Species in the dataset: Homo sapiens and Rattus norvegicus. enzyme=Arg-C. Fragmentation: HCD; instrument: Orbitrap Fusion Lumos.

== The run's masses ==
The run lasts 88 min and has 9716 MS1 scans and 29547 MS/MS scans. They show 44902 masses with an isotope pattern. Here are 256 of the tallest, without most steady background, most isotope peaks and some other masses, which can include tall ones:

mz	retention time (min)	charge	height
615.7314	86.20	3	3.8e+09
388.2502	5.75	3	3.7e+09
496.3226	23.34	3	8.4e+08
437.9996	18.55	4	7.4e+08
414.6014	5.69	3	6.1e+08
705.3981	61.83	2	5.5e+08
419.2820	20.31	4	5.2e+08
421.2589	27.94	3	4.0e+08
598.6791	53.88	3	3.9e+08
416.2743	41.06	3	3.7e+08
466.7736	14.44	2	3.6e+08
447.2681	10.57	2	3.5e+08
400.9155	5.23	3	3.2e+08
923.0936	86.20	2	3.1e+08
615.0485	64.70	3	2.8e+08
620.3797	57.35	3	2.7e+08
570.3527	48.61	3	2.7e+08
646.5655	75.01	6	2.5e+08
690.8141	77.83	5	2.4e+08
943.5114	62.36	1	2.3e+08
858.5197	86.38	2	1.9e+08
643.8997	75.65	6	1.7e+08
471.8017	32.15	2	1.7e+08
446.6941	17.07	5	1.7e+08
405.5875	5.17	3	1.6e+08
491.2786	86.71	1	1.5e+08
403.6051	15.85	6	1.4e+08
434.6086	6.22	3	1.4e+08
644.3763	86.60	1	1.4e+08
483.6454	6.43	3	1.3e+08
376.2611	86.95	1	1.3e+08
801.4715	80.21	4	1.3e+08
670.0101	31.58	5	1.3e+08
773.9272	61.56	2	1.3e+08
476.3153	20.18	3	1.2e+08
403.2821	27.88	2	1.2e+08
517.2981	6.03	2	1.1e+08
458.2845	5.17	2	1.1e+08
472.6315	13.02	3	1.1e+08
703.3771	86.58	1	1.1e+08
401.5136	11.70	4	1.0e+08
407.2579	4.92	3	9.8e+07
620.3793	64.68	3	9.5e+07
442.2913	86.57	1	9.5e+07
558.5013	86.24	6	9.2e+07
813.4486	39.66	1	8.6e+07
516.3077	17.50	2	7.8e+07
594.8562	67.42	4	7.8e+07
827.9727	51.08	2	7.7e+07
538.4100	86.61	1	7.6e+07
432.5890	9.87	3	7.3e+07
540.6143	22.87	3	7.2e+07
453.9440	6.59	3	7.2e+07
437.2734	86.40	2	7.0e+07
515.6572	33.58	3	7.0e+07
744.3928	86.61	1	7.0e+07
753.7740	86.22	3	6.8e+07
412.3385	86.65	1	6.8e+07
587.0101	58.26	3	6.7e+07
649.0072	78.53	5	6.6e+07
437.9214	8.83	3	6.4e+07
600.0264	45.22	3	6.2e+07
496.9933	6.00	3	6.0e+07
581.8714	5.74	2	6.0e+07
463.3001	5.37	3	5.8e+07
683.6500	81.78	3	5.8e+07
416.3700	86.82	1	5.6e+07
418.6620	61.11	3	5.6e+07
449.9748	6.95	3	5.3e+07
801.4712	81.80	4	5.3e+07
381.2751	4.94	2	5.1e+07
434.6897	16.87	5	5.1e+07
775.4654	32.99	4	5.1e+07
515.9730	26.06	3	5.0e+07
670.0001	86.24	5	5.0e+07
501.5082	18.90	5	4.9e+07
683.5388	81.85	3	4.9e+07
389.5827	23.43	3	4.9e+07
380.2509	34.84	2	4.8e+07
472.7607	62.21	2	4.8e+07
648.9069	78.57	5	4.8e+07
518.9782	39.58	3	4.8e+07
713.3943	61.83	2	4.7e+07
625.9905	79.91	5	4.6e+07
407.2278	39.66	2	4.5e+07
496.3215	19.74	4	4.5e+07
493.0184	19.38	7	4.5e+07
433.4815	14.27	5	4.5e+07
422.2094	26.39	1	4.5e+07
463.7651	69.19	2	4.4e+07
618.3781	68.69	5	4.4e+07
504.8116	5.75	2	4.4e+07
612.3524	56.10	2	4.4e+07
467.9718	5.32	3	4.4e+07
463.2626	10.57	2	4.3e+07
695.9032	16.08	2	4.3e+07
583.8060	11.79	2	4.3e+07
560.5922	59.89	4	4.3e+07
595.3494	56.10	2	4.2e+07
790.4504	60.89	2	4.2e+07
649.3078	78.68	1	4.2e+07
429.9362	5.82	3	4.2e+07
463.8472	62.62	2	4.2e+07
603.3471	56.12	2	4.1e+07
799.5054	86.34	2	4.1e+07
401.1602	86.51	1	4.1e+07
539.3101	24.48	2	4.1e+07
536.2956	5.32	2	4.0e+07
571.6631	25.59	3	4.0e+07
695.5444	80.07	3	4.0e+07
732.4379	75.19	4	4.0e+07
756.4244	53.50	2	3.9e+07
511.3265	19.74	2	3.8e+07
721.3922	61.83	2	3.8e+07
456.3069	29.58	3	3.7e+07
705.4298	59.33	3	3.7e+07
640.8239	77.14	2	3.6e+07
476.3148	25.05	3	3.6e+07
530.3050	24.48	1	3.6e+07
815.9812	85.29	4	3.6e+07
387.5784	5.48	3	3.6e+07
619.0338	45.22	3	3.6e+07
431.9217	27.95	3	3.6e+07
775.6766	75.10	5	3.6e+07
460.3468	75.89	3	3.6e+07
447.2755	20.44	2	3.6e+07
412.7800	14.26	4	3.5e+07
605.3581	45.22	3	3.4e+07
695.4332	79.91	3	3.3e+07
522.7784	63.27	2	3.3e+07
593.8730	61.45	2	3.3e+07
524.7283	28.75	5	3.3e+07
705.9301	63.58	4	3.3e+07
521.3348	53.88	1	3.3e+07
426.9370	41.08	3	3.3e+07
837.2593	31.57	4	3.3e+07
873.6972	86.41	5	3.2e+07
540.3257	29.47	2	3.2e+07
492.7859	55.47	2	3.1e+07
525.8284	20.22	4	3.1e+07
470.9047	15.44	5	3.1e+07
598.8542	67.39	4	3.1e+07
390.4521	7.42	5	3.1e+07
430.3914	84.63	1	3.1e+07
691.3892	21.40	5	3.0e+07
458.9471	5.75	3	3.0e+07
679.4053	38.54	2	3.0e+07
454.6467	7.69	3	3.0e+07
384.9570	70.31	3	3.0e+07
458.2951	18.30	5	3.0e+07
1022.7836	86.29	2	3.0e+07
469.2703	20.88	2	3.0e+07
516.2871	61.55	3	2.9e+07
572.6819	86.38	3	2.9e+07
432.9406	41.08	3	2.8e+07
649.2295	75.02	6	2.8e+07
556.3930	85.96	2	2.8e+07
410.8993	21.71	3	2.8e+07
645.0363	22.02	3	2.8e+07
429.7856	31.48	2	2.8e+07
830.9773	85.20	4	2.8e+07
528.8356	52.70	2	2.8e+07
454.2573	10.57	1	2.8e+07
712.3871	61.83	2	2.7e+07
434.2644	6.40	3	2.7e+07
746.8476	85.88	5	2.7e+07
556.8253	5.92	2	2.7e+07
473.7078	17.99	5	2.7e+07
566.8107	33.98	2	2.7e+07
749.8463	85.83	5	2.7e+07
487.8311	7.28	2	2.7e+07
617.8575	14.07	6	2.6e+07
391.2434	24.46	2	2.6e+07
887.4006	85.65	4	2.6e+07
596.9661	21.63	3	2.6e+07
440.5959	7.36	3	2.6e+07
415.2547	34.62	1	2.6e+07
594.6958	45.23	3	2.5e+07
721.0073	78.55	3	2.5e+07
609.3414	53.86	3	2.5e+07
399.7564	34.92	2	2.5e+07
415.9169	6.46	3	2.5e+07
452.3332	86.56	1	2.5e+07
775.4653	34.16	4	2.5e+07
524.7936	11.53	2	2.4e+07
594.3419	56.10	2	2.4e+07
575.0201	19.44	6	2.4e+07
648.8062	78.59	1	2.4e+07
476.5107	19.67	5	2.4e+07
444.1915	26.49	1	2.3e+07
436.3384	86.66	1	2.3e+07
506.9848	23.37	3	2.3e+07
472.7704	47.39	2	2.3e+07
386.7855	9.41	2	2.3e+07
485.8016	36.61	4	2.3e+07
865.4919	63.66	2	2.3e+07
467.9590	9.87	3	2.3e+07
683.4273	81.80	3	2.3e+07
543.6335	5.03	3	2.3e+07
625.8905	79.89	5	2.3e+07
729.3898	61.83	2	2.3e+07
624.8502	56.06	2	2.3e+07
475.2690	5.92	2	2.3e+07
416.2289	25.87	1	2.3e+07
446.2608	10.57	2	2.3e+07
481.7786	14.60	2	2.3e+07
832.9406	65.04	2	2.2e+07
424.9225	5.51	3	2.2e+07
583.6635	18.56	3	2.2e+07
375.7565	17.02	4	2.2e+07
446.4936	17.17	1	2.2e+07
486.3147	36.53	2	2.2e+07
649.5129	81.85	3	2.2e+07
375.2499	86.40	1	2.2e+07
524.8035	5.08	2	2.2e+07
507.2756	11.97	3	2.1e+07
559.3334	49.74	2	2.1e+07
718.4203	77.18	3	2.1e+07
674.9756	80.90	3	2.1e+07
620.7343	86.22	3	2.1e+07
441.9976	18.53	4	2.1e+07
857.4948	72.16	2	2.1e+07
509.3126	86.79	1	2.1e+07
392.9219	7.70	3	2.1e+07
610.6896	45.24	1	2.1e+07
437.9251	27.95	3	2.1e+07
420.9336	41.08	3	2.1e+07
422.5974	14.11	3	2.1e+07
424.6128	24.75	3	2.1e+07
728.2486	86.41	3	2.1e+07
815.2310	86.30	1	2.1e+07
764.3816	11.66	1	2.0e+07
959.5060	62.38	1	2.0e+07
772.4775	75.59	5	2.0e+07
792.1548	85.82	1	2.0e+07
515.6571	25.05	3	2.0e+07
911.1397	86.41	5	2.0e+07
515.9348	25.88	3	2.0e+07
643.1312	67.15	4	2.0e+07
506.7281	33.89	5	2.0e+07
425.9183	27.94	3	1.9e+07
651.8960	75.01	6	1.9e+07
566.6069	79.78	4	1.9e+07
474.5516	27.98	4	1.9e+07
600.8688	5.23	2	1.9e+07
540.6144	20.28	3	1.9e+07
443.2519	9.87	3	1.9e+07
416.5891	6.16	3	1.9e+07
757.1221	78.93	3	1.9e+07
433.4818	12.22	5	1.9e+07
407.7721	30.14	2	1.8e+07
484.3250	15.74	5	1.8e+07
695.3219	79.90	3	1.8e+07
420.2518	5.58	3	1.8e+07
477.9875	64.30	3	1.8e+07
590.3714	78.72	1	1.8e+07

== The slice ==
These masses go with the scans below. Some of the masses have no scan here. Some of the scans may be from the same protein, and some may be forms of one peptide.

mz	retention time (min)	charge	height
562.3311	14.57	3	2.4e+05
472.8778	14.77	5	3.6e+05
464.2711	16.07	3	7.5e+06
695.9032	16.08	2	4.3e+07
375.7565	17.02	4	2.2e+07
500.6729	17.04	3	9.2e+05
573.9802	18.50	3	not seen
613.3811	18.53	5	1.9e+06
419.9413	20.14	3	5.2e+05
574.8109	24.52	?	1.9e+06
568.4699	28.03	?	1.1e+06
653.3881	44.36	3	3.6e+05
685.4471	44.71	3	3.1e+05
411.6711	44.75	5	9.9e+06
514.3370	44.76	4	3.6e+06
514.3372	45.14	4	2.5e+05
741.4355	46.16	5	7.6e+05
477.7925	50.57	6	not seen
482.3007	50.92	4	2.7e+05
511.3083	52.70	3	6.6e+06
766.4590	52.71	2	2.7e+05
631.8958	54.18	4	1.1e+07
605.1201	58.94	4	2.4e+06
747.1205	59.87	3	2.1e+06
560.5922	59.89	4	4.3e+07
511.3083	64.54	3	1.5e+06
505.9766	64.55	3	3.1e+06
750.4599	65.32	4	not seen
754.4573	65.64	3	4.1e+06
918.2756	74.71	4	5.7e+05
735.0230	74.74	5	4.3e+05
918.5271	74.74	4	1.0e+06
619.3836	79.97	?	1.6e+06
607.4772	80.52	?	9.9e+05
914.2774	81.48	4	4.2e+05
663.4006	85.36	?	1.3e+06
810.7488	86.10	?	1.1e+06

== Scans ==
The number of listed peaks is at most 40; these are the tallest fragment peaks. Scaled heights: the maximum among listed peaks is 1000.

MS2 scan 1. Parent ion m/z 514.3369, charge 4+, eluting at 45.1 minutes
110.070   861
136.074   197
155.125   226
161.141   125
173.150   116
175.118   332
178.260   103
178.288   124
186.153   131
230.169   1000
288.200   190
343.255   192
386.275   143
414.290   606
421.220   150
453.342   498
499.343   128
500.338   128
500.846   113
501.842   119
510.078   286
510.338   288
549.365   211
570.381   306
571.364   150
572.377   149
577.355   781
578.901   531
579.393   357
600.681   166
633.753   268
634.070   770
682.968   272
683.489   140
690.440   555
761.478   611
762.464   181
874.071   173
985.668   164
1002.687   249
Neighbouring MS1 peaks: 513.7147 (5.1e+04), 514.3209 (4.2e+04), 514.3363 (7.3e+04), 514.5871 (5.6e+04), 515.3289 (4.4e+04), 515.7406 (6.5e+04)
Assigned peaks: 110.07 [H immonium], 136.07 [Y immonium], 175.12 [y1], 230.17 [tag ion], 343.26 [b1], 414.29 [b2], 510.08 [precursor-NH3^4], 549.37 [a3], 571.36 [y11^3], 572.38 [y3-NH3], 577.36 [b3], 578.90 [y6^2], 690.44 [b4], 761.48 [b5]
Proposed peptides:
#1 [TMT6plex]-LAYIAHPK[TMT6plex]LGK[TMT6plex]R (99%)

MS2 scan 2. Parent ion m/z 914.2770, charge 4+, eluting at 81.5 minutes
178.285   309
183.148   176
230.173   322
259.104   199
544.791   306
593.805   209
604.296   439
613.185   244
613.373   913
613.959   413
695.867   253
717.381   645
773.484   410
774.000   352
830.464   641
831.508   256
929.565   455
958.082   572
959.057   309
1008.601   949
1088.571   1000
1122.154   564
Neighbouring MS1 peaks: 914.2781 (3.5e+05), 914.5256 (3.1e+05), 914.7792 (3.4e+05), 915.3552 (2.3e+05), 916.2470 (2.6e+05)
Assigned peaks: 230.17 [tag ion], 259.10 [internal-SGN], 604.30 [b3], 717.38 [b4], 773.48 [y9^2], 830.46 [b5], 929.57 [y12^2], 1008.60 [y14^2], 1088.57 [b8], 1122.15 [y16^2]
Proposed peptides:
#1 [TMT6plex]-MENILSGNPLLNLTGPSQPQANFK[TMT6plex]VK[TMT6plex]R (90%)

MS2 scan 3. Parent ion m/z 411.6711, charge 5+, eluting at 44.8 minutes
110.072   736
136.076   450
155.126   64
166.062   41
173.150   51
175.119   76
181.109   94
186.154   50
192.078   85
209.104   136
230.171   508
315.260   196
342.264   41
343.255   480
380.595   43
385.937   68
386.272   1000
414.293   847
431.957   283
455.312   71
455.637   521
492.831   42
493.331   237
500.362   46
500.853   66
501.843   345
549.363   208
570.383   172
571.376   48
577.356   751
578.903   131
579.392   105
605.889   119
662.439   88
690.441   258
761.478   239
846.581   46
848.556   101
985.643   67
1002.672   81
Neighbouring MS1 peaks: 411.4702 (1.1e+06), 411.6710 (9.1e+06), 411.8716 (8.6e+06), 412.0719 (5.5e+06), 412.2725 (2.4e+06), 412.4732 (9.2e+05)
The same neutral mass as scan 1, in a different charge state and at about the same time. Recurring here: that scan's b1, b2, b3, b4, b5, y1 and y6^2.
Assigned peaks: 110.07 [H immonium], 136.08 [Y immonium], 175.12 [y1], 181.11 [internal-AH-CO], 209.10 [internal-AH], 230.17 [tag ion], 315.26 [a1], 343.26 [b1], 386.27 [y6^3], 414.29 [b2], 431.96 [y7^3], 455.64 [y8^3], 493.33 [y9^3], 549.36 [a3], 570.38 [y6-NH3^2], 577.36 [b3], 578.90 [y6^2], 690.44 [b4], 761.48 [b5]
Proposed peptides:
#1 [TMT6plex]-LAYIAHPK[TMT6plex]LGK[TMT6plex]R (99%)

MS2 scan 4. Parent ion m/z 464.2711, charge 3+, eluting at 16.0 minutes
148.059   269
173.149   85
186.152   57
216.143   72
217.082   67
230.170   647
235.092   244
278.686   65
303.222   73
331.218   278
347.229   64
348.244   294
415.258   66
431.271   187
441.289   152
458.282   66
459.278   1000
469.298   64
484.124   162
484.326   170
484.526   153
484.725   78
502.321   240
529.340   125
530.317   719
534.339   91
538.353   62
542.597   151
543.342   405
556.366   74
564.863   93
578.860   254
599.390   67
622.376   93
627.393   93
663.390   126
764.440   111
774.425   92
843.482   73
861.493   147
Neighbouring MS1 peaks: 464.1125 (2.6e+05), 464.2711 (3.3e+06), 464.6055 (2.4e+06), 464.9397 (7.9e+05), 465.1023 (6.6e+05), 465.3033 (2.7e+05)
Assigned peaks: 148.06 [y1], 217.08 [y2-H2O], 230.17 [tag ion], 235.09 [y2], 303.22 [a1], 331.22 [b1], 459.28 [b2], 502.32 [a3], 530.32 [b3], 534.34 [b6-H2O^2], 543.34 [b6^2], 556.37 [internal-PTK[TMT6plex]], 578.86 [b7^2], 622.38 [b8^2], 663.39 [y4], 764.44 [y5], 843.48 [y6-H2O], 861.49 [y6]
Proposed peptides:
#1 [TMT6plex]-TQAPTK[TMT6plex]ASE (99%)

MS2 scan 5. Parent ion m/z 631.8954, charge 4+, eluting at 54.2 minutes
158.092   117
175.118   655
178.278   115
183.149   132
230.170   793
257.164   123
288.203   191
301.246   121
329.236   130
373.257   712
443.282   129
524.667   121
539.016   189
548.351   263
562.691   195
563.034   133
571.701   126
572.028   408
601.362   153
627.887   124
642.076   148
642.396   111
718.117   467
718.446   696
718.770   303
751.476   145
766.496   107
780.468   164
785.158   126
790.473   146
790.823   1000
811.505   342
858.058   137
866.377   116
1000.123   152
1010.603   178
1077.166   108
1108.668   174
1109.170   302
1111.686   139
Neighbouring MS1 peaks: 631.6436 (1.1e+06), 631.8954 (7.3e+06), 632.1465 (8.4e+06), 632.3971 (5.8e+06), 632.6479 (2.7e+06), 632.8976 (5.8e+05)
Assigned peaks: 158.09 [y1-NH3], 175.12 [y1], 230.17 [tag ion], 257.16 [y2-NH3], 301.25 [a1], 329.24 [b1], 373.26 [y3], 443.28 [b2], 524.67 [b9^3], 548.35 [b10^3], 572.03 [b11^3], 601.36 [y5], 642.08 [b13^3], 718.12 [b15^3], 718.45 [b15^3 iso1], 811.51 [y7], 1010.60 [y10]
Proposed peptides:
#1 [TMT6plex]-VNAAK[TMT6plex]NK[TMT6plex]TGAAPIIDVVR (99%)

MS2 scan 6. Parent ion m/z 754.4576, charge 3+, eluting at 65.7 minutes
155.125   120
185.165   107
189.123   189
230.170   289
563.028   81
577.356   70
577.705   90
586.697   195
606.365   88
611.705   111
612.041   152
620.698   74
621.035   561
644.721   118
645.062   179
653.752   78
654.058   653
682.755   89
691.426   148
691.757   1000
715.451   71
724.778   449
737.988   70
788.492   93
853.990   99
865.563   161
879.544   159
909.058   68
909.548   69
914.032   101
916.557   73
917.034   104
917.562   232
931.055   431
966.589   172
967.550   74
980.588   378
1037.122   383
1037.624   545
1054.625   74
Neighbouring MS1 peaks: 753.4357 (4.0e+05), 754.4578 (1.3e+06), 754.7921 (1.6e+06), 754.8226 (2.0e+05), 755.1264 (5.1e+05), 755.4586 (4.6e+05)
Assigned peaks: 189.12 [y2], 230.17 [tag ion], 879.54 [b11^2], 916.56 [b4], 931.06 [b12^2], 980.59 [b13^2], 1037.12 [b14^2], 1037.62 [b14^2 iso1]
Proposed peptides:
#1 [+229.1629]-AEEK[+229.1629]IK[+229.1629]SVGGACVLVA (90%)

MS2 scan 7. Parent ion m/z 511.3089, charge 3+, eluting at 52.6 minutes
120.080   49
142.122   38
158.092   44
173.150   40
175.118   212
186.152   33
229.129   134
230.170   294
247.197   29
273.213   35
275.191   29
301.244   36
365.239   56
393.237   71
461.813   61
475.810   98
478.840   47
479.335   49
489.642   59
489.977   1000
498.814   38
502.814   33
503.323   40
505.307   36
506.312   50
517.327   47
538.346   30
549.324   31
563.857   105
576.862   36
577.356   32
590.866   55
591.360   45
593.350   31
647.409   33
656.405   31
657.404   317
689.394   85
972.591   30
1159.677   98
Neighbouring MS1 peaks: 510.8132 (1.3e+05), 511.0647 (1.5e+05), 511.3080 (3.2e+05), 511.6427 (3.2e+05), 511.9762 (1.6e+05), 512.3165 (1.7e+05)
Assigned peaks: 120.08 [F immonium], 158.09 [y1-NH3], 175.12 [y1], 230.17 [tag ion], 365.24 [a1], 393.24 [b1], 475.81 [b4^2], 489.98 [precursor-CH4SO^3], 505.31 [precursor-H2O^3], 506.31 [b2], 549.32 [b5^2], 593.35 [b3]
Proposed peptides:
#1 [TMT6plex]-YISK[TMT6plex]M[Oxidation]FLR (99%)

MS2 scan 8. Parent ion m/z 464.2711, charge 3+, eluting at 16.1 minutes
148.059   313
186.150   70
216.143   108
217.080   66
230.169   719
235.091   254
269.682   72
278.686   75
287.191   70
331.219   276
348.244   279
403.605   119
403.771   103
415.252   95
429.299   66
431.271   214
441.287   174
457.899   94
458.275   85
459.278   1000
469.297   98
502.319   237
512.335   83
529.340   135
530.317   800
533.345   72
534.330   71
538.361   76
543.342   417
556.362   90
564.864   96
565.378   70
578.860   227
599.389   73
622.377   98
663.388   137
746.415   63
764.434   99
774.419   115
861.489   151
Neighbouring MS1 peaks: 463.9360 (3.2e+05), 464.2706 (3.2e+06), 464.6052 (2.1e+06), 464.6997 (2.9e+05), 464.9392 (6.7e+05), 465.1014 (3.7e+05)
Same precursor as scan 4 and at about the same time. Recurring here: that scan's b6^2, b7^2, b8^2, y1, y2, y4, y5 and y6.
Assigned peaks: 148.06 [y1], 217.08 [y2-H2O], 230.17 [tag ion], 235.09 [y2], 331.22 [b1], 459.28 [b2], 502.32 [a3], 530.32 [b3], 534.33 [b6-H2O^2], 543.34 [b6^2], 578.86 [b7^2], 622.38 [b8^2], 663.39 [y4], 764.43 [y5], 861.49 [y6]
Proposed peptides:
#1 [TMT6plex]-TQAPTK[TMT6plex]ASE (99%)

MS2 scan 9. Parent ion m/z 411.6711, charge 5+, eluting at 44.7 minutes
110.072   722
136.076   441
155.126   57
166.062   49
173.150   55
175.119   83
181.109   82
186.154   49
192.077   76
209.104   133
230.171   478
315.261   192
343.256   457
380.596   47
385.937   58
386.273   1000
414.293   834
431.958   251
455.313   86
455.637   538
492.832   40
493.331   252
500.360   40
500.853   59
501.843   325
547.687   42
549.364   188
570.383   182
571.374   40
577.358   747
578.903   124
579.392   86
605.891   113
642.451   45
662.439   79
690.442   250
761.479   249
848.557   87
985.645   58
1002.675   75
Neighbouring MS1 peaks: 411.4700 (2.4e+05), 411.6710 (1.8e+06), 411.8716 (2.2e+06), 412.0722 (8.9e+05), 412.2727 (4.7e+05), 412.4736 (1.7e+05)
The same precursor as scan 3 and at about the same time. Shared peaks include that scan's b4, b5, y1, y6^2, y6^3, y7^3, y8^3 and y9^3.
Assigned peaks: 110.07 [H immonium], 136.08 [Y immonium], 175.12 [y1], 181.11 [internal-AH-CO], 209.10 [internal-AH], 230.17 [tag ion], 315.26 [a1], 343.26 [b1], 386.27 [y6^3], 414.29 [b2], 431.96 [y7^3], 455.64 [y8^3], 493.33 [y9^3], 547.69 [y10^3], 549.36 [a3], 577.36 [b3], 578.90 [y6^2], 690.44 [b4], 761.48 [b5]
Proposed peptides:
#1 [TMT6plex]-LAYIAHPK[TMT6plex]LGK[TMT6plex]R (99%)

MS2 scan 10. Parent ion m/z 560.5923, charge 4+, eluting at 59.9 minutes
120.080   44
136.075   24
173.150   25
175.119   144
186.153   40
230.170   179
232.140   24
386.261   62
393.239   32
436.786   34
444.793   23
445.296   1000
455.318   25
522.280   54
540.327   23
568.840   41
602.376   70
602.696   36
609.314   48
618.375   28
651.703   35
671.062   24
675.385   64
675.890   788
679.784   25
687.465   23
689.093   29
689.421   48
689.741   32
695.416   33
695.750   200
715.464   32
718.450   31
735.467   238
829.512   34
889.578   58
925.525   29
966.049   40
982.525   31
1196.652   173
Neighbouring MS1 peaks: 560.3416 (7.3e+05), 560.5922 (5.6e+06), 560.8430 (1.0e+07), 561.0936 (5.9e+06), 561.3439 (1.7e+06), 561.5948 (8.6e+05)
Assigned peaks: 120.08 [F immonium], 136.08 [Y immonium], 175.12 [y1], 230.17 [tag ion], 393.24 [b1], 436.79 [y5-NH3^2], 445.30 [y5^2], 455.32 [internal-PK[TMT6plex]], 522.28 [b2], 540.33 [b5^2], 568.84 [b6^2], 609.31 [b3], 618.38 [b7^2], 675.89 [b8^2], 689.09 [b12^3], 889.58 [y5]
Proposed peptides:
#1 [TMT6plex]-YESLK[TMT6plex]GVDPK[TMT6plex]FLR (99%)

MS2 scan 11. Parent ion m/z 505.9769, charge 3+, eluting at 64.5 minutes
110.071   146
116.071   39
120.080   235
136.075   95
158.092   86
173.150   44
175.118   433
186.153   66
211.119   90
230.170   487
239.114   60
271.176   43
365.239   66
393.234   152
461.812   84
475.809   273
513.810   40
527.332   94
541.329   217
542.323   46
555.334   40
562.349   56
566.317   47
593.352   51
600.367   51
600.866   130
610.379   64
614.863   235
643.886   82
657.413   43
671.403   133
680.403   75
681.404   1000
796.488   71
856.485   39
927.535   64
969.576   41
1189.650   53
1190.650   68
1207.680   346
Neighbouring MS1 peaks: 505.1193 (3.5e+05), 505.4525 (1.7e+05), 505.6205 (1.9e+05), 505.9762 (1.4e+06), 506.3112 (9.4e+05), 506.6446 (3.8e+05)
Relative to scan 7, this peptide measures about 16.00 Da lighter. Recurring here: scan 7's b1, b3, b4^2 and y1. Moved by the same mass, divided by the ion's charge: scan 7's b5^2 to 541.33.
Assigned peaks: 120.08 [F immonium], 136.08 [Y immonium], 158.09 [y1-NH3], 175.12 [y1], 230.17 [tag ion], 271.18 [y2-NH3], 365.24 [a1], 393.23 [b1], 475.81 [b4^2], 541.33 [b5^2], 562.35 [y7^2], 566.32 [y4], 593.35 [b3], 614.86 [b6^2], 671.40 [b7^2]
Proposed peptides:
#1 [TMT6plex]-YISK[TMT6plex]MFLR (99%)

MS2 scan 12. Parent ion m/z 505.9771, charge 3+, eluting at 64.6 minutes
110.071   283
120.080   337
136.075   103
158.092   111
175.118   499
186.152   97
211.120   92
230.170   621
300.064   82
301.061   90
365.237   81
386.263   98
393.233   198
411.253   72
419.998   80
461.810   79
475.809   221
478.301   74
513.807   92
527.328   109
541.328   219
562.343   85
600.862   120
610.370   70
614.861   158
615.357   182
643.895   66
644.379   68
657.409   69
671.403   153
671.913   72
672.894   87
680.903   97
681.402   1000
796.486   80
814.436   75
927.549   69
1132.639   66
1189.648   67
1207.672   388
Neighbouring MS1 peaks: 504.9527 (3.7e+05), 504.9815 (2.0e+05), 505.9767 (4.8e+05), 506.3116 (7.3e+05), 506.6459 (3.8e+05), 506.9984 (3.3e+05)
Same precursor as scan 11 and at about the same time. Recurring here: scan 11's b1, b4^2, b5^2, b6^2, b7^2, y1 and y7^2.
Assigned peaks: 120.08 [F immonium], 136.08 [Y immonium], 158.09 [y1-NH3], 175.12 [y1], 230.17 [tag ion], 365.24 [a1], 393.23 [b1], 475.81 [b4^2], 541.33 [b5^2], 562.34 [y7^2], 614.86 [b6^2], 615.36 [b6^2 iso1], 671.40 [b7^2]
Proposed peptides:
#1 [TMT6plex]-YISK[TMT6plex]MFLR (95%)

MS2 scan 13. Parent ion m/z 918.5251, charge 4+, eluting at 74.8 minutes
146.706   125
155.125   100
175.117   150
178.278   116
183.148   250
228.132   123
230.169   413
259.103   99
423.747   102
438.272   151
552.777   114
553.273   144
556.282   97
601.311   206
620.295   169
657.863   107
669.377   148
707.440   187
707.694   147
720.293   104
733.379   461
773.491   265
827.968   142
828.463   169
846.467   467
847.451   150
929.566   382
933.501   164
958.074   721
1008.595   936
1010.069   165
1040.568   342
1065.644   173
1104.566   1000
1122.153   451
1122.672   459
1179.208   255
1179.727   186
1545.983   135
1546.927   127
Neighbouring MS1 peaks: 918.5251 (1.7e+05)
Assigned peaks: 175.12 [y1], 438.27 [internal-NPLL], 620.30 [b3], 669.38 [b4-CH4SO], 733.38 [b4], 773.49 [y9^2], 828.46 [b5-H2O], 846.47 [b5], 929.57 [y12^2], 933.50 [b6], 958.07 [y13^2], 1008.60 [y14^2], 1040.57 [b8-CH4SO], 1104.57 [b8], 1122.15 [y16^2], 1545.98 [y9]
Proposed peptides:
#1 [TMT6plex]-M[Oxidation]ENILSGNPLLNLTGPSQPQANFK[TMT6plex]VK[TMT6plex]R as its M+1 isotope (85%)

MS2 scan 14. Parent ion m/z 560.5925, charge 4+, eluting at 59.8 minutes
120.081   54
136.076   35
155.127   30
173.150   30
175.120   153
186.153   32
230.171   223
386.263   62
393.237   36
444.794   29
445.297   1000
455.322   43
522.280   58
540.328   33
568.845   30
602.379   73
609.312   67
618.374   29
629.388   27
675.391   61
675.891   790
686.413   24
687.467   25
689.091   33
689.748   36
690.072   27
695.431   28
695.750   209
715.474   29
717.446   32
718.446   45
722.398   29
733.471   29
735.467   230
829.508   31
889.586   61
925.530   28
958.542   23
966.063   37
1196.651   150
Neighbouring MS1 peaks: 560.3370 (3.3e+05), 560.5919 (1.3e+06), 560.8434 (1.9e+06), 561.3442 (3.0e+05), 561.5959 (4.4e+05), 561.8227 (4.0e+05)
The same precursor as scan 10 and at about the same time. Shared peaks include scan 10's b5^2, b6^2, b7^2, b8^2, b12^3, y1, y5 and y5^2.
Assigned peaks: 120.08 [F immonium], 136.08 [Y immonium], 175.12 [y1], 230.17 [tag ion], 393.24 [b1], 445.30 [y5^2], 455.32 [internal-PK[TMT6plex]], 522.28 [b2], 540.33 [b5^2], 568.85 [b6^2], 609.31 [b3], 618.37 [b7^2], 629.39 [internal-K[TMT6plex]GVD], 675.89 [b8^2], 689.09 [b12^3], 715.47 [internal-PK[TMT6plex]FL], 722.40 [b4], 889.59 [y5]
Proposed peptides:
#1 [TMT6plex]-YESLK[TMT6plex]GVDPK[TMT6plex]FLR (99%)

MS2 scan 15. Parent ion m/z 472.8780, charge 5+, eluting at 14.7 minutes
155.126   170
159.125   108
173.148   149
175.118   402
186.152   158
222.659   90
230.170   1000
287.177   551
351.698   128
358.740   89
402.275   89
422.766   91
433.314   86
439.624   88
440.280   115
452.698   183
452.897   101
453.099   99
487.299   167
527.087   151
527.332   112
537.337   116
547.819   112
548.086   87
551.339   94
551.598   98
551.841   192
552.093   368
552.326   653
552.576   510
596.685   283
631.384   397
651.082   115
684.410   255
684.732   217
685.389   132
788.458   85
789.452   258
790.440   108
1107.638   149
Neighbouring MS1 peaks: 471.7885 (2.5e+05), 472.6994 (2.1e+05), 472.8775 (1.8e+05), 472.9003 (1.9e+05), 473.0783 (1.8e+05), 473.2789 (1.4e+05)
Assigned peaks: 175.12 [y1], 222.66 [y3^2], 230.17 [tag ion], 287.18 [y4^2], 351.70 [y5^2], 358.74 [b2^2], 422.77 [b3^2], 487.30 [b4^2], 596.69 [b9^3], 685.39 [y9-H2O^2]
Proposed peptides:
#1 [TMT6plex]-K[TMT6plex]EQEQK[TMT6plex]AEEERIR (75%)

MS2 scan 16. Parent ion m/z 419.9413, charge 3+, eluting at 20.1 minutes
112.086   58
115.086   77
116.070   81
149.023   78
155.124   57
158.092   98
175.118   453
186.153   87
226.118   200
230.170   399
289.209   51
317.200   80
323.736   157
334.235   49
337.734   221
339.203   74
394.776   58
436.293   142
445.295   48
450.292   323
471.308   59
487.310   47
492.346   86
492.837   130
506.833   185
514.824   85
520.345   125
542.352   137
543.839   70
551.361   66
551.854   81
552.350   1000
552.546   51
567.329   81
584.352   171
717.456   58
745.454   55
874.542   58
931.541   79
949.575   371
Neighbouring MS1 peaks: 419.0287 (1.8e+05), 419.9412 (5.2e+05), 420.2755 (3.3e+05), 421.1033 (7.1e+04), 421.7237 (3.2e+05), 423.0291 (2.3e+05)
Assigned peaks: 112.09 [R-NH3 immonium], 158.09 [y1-NH3], 175.12 [y1], 230.17 [tag ion], 289.21 [a1], 317.20 [b1], 337.73 [b2^2], 339.20 [internal-PQL], 450.29 [b4^2], 471.31 [y6^2], 506.83 [b5^2], 542.35 [b6^2], 567.33 [y5-NH3], 584.35 [y5]
Proposed peptides:
#1 [TMT6plex]-SK[TMT6plex]PQLAR (95%)

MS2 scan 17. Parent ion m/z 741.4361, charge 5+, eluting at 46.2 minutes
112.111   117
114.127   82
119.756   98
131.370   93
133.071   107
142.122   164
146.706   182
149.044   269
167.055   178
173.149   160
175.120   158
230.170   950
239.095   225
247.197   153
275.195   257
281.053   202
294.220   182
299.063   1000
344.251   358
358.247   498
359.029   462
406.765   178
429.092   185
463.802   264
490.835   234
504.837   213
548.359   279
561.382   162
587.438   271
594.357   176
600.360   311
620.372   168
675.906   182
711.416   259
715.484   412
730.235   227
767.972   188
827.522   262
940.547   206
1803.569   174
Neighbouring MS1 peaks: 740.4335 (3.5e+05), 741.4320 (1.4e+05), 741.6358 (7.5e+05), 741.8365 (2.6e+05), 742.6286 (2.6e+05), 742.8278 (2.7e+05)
Assigned peaks: 175.12 [y1], 230.17 [tag ion]
Proposed peptides:
#1 [TMT6plex]-QVK[TMT6plex]STGEALVQGLM[Oxidation]GAAVTLK[TMT6plex]NLTGLNQR as its M+2 isotope (30%)

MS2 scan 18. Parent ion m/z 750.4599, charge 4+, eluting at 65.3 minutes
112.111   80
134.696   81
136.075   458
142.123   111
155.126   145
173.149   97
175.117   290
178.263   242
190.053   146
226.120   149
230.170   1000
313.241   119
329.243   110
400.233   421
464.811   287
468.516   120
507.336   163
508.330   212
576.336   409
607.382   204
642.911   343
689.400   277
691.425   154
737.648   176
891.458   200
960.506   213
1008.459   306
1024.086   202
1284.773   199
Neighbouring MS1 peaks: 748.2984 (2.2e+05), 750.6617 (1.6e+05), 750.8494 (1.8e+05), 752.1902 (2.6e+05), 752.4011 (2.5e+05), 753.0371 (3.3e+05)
Assigned peaks: 175.12 [y1], 230.17 [tag ion], 329.24 [b1], 464.81 [b4^2], 507.34 [y7^2], 508.33 [b5^2], 607.38 [b7^2], 691.43 [b9-H2O^2], 1284.77 [y10]
Proposed peptides:
#1 [TMT6plex]-VK[TMT6plex]LESPTVSTLTPSSPGK[TMT6plex]LLTR (90%)

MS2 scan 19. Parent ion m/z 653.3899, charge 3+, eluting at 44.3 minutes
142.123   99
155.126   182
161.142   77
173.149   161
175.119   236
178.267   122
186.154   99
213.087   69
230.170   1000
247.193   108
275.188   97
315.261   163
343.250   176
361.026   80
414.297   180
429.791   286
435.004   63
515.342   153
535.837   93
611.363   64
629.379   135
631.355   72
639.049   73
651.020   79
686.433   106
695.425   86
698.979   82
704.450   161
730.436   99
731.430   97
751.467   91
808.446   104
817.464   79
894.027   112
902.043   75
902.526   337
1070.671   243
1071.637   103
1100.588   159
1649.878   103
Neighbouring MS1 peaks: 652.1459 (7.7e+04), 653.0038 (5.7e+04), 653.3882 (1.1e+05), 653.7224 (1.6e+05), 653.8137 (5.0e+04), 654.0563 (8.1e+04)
Assigned peaks: 175.12 [y1], 230.17 [tag ion], 315.26 [a1], 343.25 [b1], 414.30 [b2], 429.79 [y5^2], 515.34 [b3], 535.84 [y7^2], 611.36 [b4-H2O], 629.38 [b4], 730.44 [b5], 808.45 [y13^2], 817.46 [b6], 1070.67 [y7], 1100.59 [b9]
Proposed peptides:
#1 [TMT6plex]-LATNTSAPDLK[TMT6plex]NVR (99%)

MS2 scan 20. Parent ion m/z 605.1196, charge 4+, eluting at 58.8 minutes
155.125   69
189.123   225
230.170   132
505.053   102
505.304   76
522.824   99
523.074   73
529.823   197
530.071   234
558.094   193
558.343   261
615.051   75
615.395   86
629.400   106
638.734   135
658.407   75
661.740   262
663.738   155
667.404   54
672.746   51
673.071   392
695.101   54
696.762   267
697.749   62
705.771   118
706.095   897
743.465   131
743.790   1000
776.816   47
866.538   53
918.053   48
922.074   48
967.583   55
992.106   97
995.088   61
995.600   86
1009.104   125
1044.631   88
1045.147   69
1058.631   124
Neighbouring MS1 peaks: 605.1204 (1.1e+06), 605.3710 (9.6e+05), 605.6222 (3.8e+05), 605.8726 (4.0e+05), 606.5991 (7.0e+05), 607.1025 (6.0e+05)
Compared with scan 6, the neutral mass is about 156.10 Da heavier. Recurring here: scan 6's y2. Shifted by that mass, divided by the ion's charge: that scan's b12^2 to 1009.10 (b13^2 here), b13^2 to 1058.63 (b14^2 here).
Assigned peaks: 189.12 [y2], 230.17 [tag ion], 615.05 [b11^3], 638.73 [b12^3], 673.07 [b13^3], 706.10 [b14^3], 743.79 [b15^3], 776.82 [b16^3], 922.07 [b11^2], 1009.10 [b13^2], 1058.63 [b14^2]
Proposed peptides:
#1 [+229.1629]-RAEEK[+229.1629]IK[+229.1629]SVGGACVLVA (85%)

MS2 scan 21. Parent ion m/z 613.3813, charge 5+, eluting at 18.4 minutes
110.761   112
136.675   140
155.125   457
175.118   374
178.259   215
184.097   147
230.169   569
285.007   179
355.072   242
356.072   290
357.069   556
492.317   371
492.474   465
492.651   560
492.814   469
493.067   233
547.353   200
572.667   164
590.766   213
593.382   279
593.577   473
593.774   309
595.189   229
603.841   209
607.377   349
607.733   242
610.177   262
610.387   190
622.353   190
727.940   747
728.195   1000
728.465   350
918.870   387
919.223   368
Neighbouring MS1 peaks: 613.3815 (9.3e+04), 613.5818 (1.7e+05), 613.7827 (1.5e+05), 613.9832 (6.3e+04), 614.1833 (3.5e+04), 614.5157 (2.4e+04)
Assigned peaks: no assignments
Proposed peptides: unidentified

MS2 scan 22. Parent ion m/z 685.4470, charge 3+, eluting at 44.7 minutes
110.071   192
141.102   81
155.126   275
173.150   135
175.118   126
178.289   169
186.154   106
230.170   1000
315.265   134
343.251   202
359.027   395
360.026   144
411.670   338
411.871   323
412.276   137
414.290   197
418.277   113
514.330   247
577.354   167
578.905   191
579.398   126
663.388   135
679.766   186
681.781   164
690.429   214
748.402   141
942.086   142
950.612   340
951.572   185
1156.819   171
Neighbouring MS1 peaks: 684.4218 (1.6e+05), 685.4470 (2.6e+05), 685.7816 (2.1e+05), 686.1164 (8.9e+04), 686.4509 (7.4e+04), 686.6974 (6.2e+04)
The same neutral mass as scan 3, in a different charge state and at about the same time. Recurring here: that scan's b1, b2, b3, b4, y1 and y6^2.
Assigned peaks: 110.07 [H immonium], 175.12 [y1], 230.17 [tag ion], 315.27 [a1], 343.25 [b1], 414.29 [b2], 577.35 [b3], 578.91 [y6^2], 679.77 [precursor-NH3^3], 690.43 [b4]
Proposed peptides:
#1 [TMT6plex]-LAYIAHPK[TMT6plex]LGK[TMT6plex]R (99%)

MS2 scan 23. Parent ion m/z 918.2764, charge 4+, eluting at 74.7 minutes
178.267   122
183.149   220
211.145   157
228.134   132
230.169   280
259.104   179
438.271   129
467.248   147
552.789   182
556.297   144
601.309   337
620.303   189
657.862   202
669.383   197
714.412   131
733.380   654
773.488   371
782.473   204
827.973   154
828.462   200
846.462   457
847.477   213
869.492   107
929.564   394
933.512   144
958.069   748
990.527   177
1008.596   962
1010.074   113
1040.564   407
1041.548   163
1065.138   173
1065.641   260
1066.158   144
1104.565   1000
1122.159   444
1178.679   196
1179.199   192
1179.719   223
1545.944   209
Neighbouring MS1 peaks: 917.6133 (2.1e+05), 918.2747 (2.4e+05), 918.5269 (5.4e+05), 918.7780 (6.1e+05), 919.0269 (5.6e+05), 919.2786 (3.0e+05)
Against scan 2, the neutral mass is about 16.00 Da heavier. The peaks in common include that scan's y9^2, y12^2, y14^2 and y16^2. Shifted by that mass: scan 2's b3 to 620.30, b4 to 733.38, b5 to 846.46, b8 to 1104.57.
Assigned peaks: 183.15 [internal-PL-CO], 211.15 [internal-PL], 228.13 [internal-NI], 230.17 [tag ion], 259.10 [internal-SGN], 438.27 [internal-NPLL], 556.30 [b3-CH4SO], 620.30 [b3], 669.38 [b4-CH4SO], 733.38 [b4], 773.49 [y9^2], 828.46 [b5-H2O], 846.46 [b5], 869.49 [b6-CH4SO], 929.56 [y12^2], 958.07 [y13^2], 990.53 [b7], 1008.60 [y14^2], 1040.56 [b8-CH4SO], 1065.14 [y15^2], 1065.64 [y15^2 iso1], 1104.57 [b8], 1122.16 [y16^2], 1545.94 [y9]
Proposed peptides:
#1 [TMT6plex]-M[Oxidation]ENILSGNPLLNLTGPSQPQANFK[TMT6plex]VK[TMT6plex]R (90%)

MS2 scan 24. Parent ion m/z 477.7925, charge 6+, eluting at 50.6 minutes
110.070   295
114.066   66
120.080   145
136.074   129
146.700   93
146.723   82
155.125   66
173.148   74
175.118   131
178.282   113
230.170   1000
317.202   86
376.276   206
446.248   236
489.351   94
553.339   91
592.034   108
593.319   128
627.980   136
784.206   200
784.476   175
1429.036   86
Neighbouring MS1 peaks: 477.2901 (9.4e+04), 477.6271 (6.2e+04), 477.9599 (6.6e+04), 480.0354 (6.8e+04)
Assigned peaks: 110.07 [H immonium], 120.08 [F immonium], 136.07 [Y immonium], 230.17 [tag ion], 317.20 [b1], 376.28 [y1], 446.25 [b2], 489.35 [y2], 592.03 [y8^3], 593.32 [b3]
Proposed peptides:
#1 [TMT6plex]-SEFHK[TMT6plex]K[TMT6plex]FMEK[TMT6plex]YIK[TMT6plex] as its M+1 isotope (99%)

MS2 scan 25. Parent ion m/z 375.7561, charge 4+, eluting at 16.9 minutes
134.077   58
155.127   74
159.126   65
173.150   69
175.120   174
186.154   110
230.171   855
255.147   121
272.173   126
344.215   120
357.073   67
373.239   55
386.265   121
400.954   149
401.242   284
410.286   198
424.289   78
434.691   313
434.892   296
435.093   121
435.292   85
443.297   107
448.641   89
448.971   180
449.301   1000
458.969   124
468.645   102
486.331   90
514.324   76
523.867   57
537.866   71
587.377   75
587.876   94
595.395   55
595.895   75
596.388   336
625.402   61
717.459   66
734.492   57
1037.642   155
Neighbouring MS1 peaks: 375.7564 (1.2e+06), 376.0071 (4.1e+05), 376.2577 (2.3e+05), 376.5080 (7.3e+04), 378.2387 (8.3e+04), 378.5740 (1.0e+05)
Assigned peaks: 175.12 [y1], 230.17 [tag ion], 255.15 [y2-NH3], 272.17 [y2], 344.22 [b1], 373.24 [a2], 410.29 [b5^3], 486.33 [a3], 514.32 [b3]
Proposed peptides:
#1 [TMT6plex]-NGIK[TMT6plex]K[TMT6plex]PR (99%)

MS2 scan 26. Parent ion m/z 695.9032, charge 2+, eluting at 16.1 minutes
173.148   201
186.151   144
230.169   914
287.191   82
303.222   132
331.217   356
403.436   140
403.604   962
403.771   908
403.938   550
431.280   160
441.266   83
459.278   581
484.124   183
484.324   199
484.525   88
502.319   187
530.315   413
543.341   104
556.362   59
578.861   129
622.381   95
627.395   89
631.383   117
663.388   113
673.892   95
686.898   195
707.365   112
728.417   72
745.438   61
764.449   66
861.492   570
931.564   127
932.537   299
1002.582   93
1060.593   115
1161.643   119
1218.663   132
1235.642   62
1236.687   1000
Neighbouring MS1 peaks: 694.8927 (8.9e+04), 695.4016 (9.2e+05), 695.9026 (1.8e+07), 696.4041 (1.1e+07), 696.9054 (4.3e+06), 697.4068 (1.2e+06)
The same neutral mass as scan 4, in a different charge state and at about the same time. The peaks in common include scan 4's b2, b3, b6^2, b7^2, b8^2, y4, y5 and y6.
Assigned peaks: 230.17 [tag ion], 303.22 [a1], 331.22 [b1], 431.28 [a2], 441.27 [b2-H2O], 459.28 [b2], 502.32 [a3], 530.32 [b3], 543.34 [b6^2], 578.86 [b7^2], 622.38 [b8^2], 663.39 [y4], 686.90 [precursor-H2O^2], 728.42 [b5], 764.45 [y5], 861.49 [y6], 932.54 [y7], 1060.59 [y8]
Proposed peptides:
#1 [TMT6plex]-TQAPTK[TMT6plex]ASE (99%)

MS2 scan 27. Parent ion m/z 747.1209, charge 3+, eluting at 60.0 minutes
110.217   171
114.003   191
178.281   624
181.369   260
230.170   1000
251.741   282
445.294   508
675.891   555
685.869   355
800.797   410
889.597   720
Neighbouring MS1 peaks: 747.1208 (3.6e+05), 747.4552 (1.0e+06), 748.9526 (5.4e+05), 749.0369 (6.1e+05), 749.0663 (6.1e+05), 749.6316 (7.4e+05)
The same neutral mass as scan 14, at another charge and at about the same time. Recurring here: that scan's b8^2, y5 and y5^2.
Assigned peaks: 230.17 [tag ion], 445.29 [y5^2], 675.89 [b8^2], 889.60 [y5]
Proposed peptides:
#1 [TMT6plex]-YESLK[TMT6plex]GVDPK[TMT6plex]FLR (60%)

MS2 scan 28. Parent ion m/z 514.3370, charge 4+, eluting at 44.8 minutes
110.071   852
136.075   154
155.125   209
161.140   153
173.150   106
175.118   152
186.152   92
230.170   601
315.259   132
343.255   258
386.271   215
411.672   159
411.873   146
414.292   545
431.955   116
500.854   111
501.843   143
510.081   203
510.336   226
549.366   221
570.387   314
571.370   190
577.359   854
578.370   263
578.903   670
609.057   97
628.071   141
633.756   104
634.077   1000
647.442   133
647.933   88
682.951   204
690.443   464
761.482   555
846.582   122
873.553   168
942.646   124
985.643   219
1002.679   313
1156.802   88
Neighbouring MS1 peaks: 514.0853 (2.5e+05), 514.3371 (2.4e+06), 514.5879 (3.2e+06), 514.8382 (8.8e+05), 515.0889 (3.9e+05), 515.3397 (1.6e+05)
The same neutral mass as scan 3, in a different charge state and at about the same time. The peaks in common include that scan's b2, b3, b4, b5, y1, y6^2, y6^3 and y7^3.
Assigned peaks: 110.07 [H immonium], 136.08 [Y immonium], 175.12 [y1], 230.17 [tag ion], 315.26 [a1], 343.26 [b1], 386.27 [y6^3], 414.29 [b2], 431.96 [y7^3], 510.08 [precursor-NH3^4], 510.34 [precursor-NH3^4 iso1], 549.37 [a3], 570.39 [y6-NH3^2], 571.37 [y11^3], 577.36 [b3], 578.90 [y6^2], 647.44 [y7^2], 682.95 [y8^2], 690.44 [b4], 761.48 [b5], 1156.80 [y6]
Proposed peptides:
#1 [TMT6plex]-LAYIAHPK[TMT6plex]LGK[TMT6plex]R (99%)

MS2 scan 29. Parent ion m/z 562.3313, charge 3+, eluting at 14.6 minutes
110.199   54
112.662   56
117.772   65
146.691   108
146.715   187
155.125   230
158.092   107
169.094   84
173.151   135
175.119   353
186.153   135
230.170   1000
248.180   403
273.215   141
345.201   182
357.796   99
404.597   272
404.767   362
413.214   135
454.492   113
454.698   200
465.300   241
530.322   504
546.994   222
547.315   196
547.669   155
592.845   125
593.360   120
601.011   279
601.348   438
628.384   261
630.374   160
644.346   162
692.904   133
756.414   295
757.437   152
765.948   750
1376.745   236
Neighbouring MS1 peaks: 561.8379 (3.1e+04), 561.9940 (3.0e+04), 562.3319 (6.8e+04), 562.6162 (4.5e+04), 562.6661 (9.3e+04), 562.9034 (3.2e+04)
Assigned peaks: 158.09 [y1-NH3], 175.12 [y1], 273.22 [a1], 413.21 [y4-NH3], 465.30 [b5^2], 592.85 [b8^2], 628.38 [b9^2], 692.90 [y12^2], 756.41 [y8]
Proposed peptides:
#1 [TMT6plex]-ASPSK[TMT6plex]PASAPASR (90%)

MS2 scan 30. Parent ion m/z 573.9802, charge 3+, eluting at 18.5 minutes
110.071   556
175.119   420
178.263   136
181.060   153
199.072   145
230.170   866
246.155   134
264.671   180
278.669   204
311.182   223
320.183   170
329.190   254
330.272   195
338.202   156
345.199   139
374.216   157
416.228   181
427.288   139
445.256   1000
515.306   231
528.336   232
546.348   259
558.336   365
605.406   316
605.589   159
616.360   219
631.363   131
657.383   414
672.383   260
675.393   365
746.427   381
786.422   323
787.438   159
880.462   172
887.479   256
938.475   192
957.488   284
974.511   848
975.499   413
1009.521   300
Assigned peaks: 175.12 [y1], 199.07 [b2-H2O], 230.17 [tag ion], 246.16 [y2], 278.67 [b3-H2O^2], 329.19 [b4-H2O^2], 338.20 [b4^2], 374.22 [y3], 445.26 [y4], 546.35 [a3], 558.34 [y5], 657.38 [b4-H2O], 672.38 [y6], 675.39 [b4], 746.43 [b5], 786.42 [y7], 787.44 [y13-NH3^2], 887.48 [y8], 957.49 [y9-NH3], 974.51 [y9]
Proposed peptides:
#1 [Acetyl]-SSK[TMT6plex]TASTNNIAQAR (99%)

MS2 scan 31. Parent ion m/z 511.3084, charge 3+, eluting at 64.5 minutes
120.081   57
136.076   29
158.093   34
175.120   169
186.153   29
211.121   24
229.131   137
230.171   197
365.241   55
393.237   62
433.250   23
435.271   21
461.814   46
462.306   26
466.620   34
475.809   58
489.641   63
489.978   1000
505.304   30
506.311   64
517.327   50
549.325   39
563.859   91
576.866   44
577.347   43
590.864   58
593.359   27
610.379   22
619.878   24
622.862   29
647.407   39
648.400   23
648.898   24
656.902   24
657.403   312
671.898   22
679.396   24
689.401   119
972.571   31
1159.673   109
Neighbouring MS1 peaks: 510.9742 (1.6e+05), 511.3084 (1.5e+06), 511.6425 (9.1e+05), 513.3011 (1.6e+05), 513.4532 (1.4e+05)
Same precursor as scan 7, but 12 min later. The peaks in common include that scan's b1, b2, b3, b4^2, b5^2 and y1.
Assigned peaks: 120.08 [F immonium], 136.08 [Y immonium], 158.09 [y1-NH3], 175.12 [y1], 230.17 [tag ion], 365.24 [a1], 393.24 [b1], 435.27 [y3], 475.81 [b4^2], 489.98 [precursor-CH4SO^3], 505.30 [precursor-H2O^3], 506.31 [b2], 549.33 [b5^2], 593.36 [b3], 622.86 [b6^2], 679.40 [b7^2]
Proposed peptides:
#1 [TMT6plex]-YISK[TMT6plex]M[Oxidation]FLR (99%)

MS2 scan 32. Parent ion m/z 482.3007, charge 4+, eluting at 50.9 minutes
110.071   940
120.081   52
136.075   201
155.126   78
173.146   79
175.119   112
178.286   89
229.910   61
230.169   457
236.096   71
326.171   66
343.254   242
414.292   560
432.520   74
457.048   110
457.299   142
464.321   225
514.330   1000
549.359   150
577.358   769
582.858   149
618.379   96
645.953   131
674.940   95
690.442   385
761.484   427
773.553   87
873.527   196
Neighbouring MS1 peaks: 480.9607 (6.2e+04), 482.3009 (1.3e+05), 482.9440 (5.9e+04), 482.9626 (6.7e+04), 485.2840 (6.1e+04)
Assigned peaks: 110.07 [H immonium], 136.08 [Y immonium], 175.12 [y1], 230.17 [tag ion], 326.17 [internal-PK[Succinyl]], 343.25 [b1], 414.29 [b2], 514.33 [y6^2], 549.36 [a3], 577.36 [b3], 582.86 [y7^2], 618.38 [y8^2], 690.44 [b4], 761.48 [b5]
Proposed peptides:
#1 [TMT6plex]-LAYIAHPK[Succinyl]LGK[TMT6plex]R as its M+1 isotope (90%)

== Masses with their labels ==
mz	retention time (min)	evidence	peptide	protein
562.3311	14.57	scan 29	[TMT6plex]-ASPSK[TMT6plex]PASAPASR	MAP4
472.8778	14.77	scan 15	[TMT6plex]-K[TMT6plex]EQEQK[TMT6plex]AEEERIR (uncertain)	CWC15, if the peptide is right
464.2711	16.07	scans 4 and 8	[TMT6plex]-TQAPTK[TMT6plex]ASE	RPL29
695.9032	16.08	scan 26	[TMT6plex]-TQAPTK[TMT6plex]ASE	RPL29
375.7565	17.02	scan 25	[TMT6plex]-NGIK[TMT6plex]K[TMT6plex]PR	RPL29
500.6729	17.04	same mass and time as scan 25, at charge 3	[TMT6plex]-NGIK[TMT6plex]K[TMT6plex]PR	RPL29
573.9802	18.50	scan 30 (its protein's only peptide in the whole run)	[Acetyl]-SSK[TMT6plex]TASTNNIAQAR	GNG12 (rests on one peptide)
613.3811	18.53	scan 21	no label	-
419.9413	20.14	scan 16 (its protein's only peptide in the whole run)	[TMT6plex]-SK[TMT6plex]PQLAR	MBD2 (or a close relative) (rests on one peptide)
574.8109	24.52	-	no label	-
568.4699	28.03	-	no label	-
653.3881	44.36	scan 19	[TMT6plex]-LATNTSAPDLK[TMT6plex]NVR	MAP4
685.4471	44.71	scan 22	[TMT6plex]-LAYIAHPK[TMT6plex]LGK[TMT6plex]R	RPL29
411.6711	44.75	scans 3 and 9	[TMT6plex]-LAYIAHPK[TMT6plex]LGK[TMT6plex]R	RPL29
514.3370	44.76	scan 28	[TMT6plex]-LAYIAHPK[TMT6plex]LGK[TMT6plex]R	RPL29
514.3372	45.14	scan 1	[TMT6plex]-LAYIAHPK[TMT6plex]LGK[TMT6plex]R	RPL29
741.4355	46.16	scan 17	[TMT6plex]-QVK[TMT6plex]STGEALVQGLM[Oxidation]GAAVTLK[TMT6plex]NLTGLNQR as its M+2 isotope (only a guess)	-
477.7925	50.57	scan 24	[TMT6plex]-SEFHK[TMT6plex]K[TMT6plex]FMEK[TMT6plex]YIK[TMT6plex] as its M+1 isotope	CWC15
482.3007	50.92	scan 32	[TMT6plex]-LAYIAHPK[Succinyl]LGK[TMT6plex]R as its M+1 isotope	RPL29
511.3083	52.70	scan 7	[TMT6plex]-YISK[TMT6plex]M[Oxidation]FLR	SNRPD2
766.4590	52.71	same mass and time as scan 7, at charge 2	[TMT6plex]-YISK[TMT6plex]M[Oxidation]FLR	SNRPD2
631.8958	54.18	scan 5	[TMT6plex]-VNAAK[TMT6plex]NK[TMT6plex]TGAAPIIDVVR	RPL27A
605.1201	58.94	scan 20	[+229.1629]-RAEEK[+229.1629]IK[+229.1629]SVGGACVLVA	RPL27A
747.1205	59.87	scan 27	[TMT6plex]-YESLK[TMT6plex]GVDPK[TMT6plex]FLR (uncertain)	RPL29, if the peptide is right
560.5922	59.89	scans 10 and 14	[TMT6plex]-YESLK[TMT6plex]GVDPK[TMT6plex]FLR	RPL29
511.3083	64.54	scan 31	[TMT6plex]-YISK[TMT6plex]M[Oxidation]FLR	SNRPD2
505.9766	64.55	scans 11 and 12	[TMT6plex]-YISK[TMT6plex]MFLR	SNRPD2
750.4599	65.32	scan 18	[TMT6plex]-VK[TMT6plex]LESPTVSTLTPSSPGK[TMT6plex]LLTR	PYCR2
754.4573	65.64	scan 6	[+229.1629]-AEEK[+229.1629]IK[+229.1629]SVGGACVLVA	RPL27A
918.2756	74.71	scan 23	[TMT6plex]-M[Oxidation]ENILSGNPLLNLTGPSQPQANFK[TMT6plex]VK[TMT6plex]R	CWC15
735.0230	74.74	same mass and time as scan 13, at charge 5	[TMT6plex]-M[Oxidation]ENILSGNPLLNLTGPSQPQANFK[TMT6plex]VK[TMT6plex]R as its M+1 isotope	CWC15
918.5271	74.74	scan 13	[TMT6plex]-M[Oxidation]ENILSGNPLLNLTGPSQPQANFK[TMT6plex]VK[TMT6plex]R as its M+1 isotope	CWC15
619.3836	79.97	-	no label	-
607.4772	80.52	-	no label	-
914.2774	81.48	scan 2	[TMT6plex]-MENILSGNPLLNLTGPSQPQANFK[TMT6plex]VK[TMT6plex]R	CWC15
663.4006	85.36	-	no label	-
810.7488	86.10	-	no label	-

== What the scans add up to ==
- Scans 1, 3, 4, 8, 9, 10, 14, 22, 25, 26, 28 and 32: 4 peptides of Large ribosomal subunit protein eL29 (RPL29, P47914, Homo sapiens). These scans cover residues 19-25, 29-41, 96-107 and 151-159 of its 159 residues. Scan 27 may belong here too.
- Scans 2, 13, 23 and 24: 2 peptides of Spliceosome-associated protein CWC15 homolog (CWC15, Q9P013, Homo sapiens). These scans cover residues 160-186 and 217-229 of its 229 residues. Scan 15 may belong here too.
- Scans 5, 6 and 20: 3 peptides of Large ribosomal subunit protein uL15 (RPL27A, P46776, Homo sapiens). These scans cover residues 88-105 and 132-148 of its 148 residues.
- Scans 19 and 29: 2 peptides of Microtubule-associated protein 4 (MAP4, P27816, Homo sapiens). These scans cover residues 786-798 and 923-936 of its 1152 residues.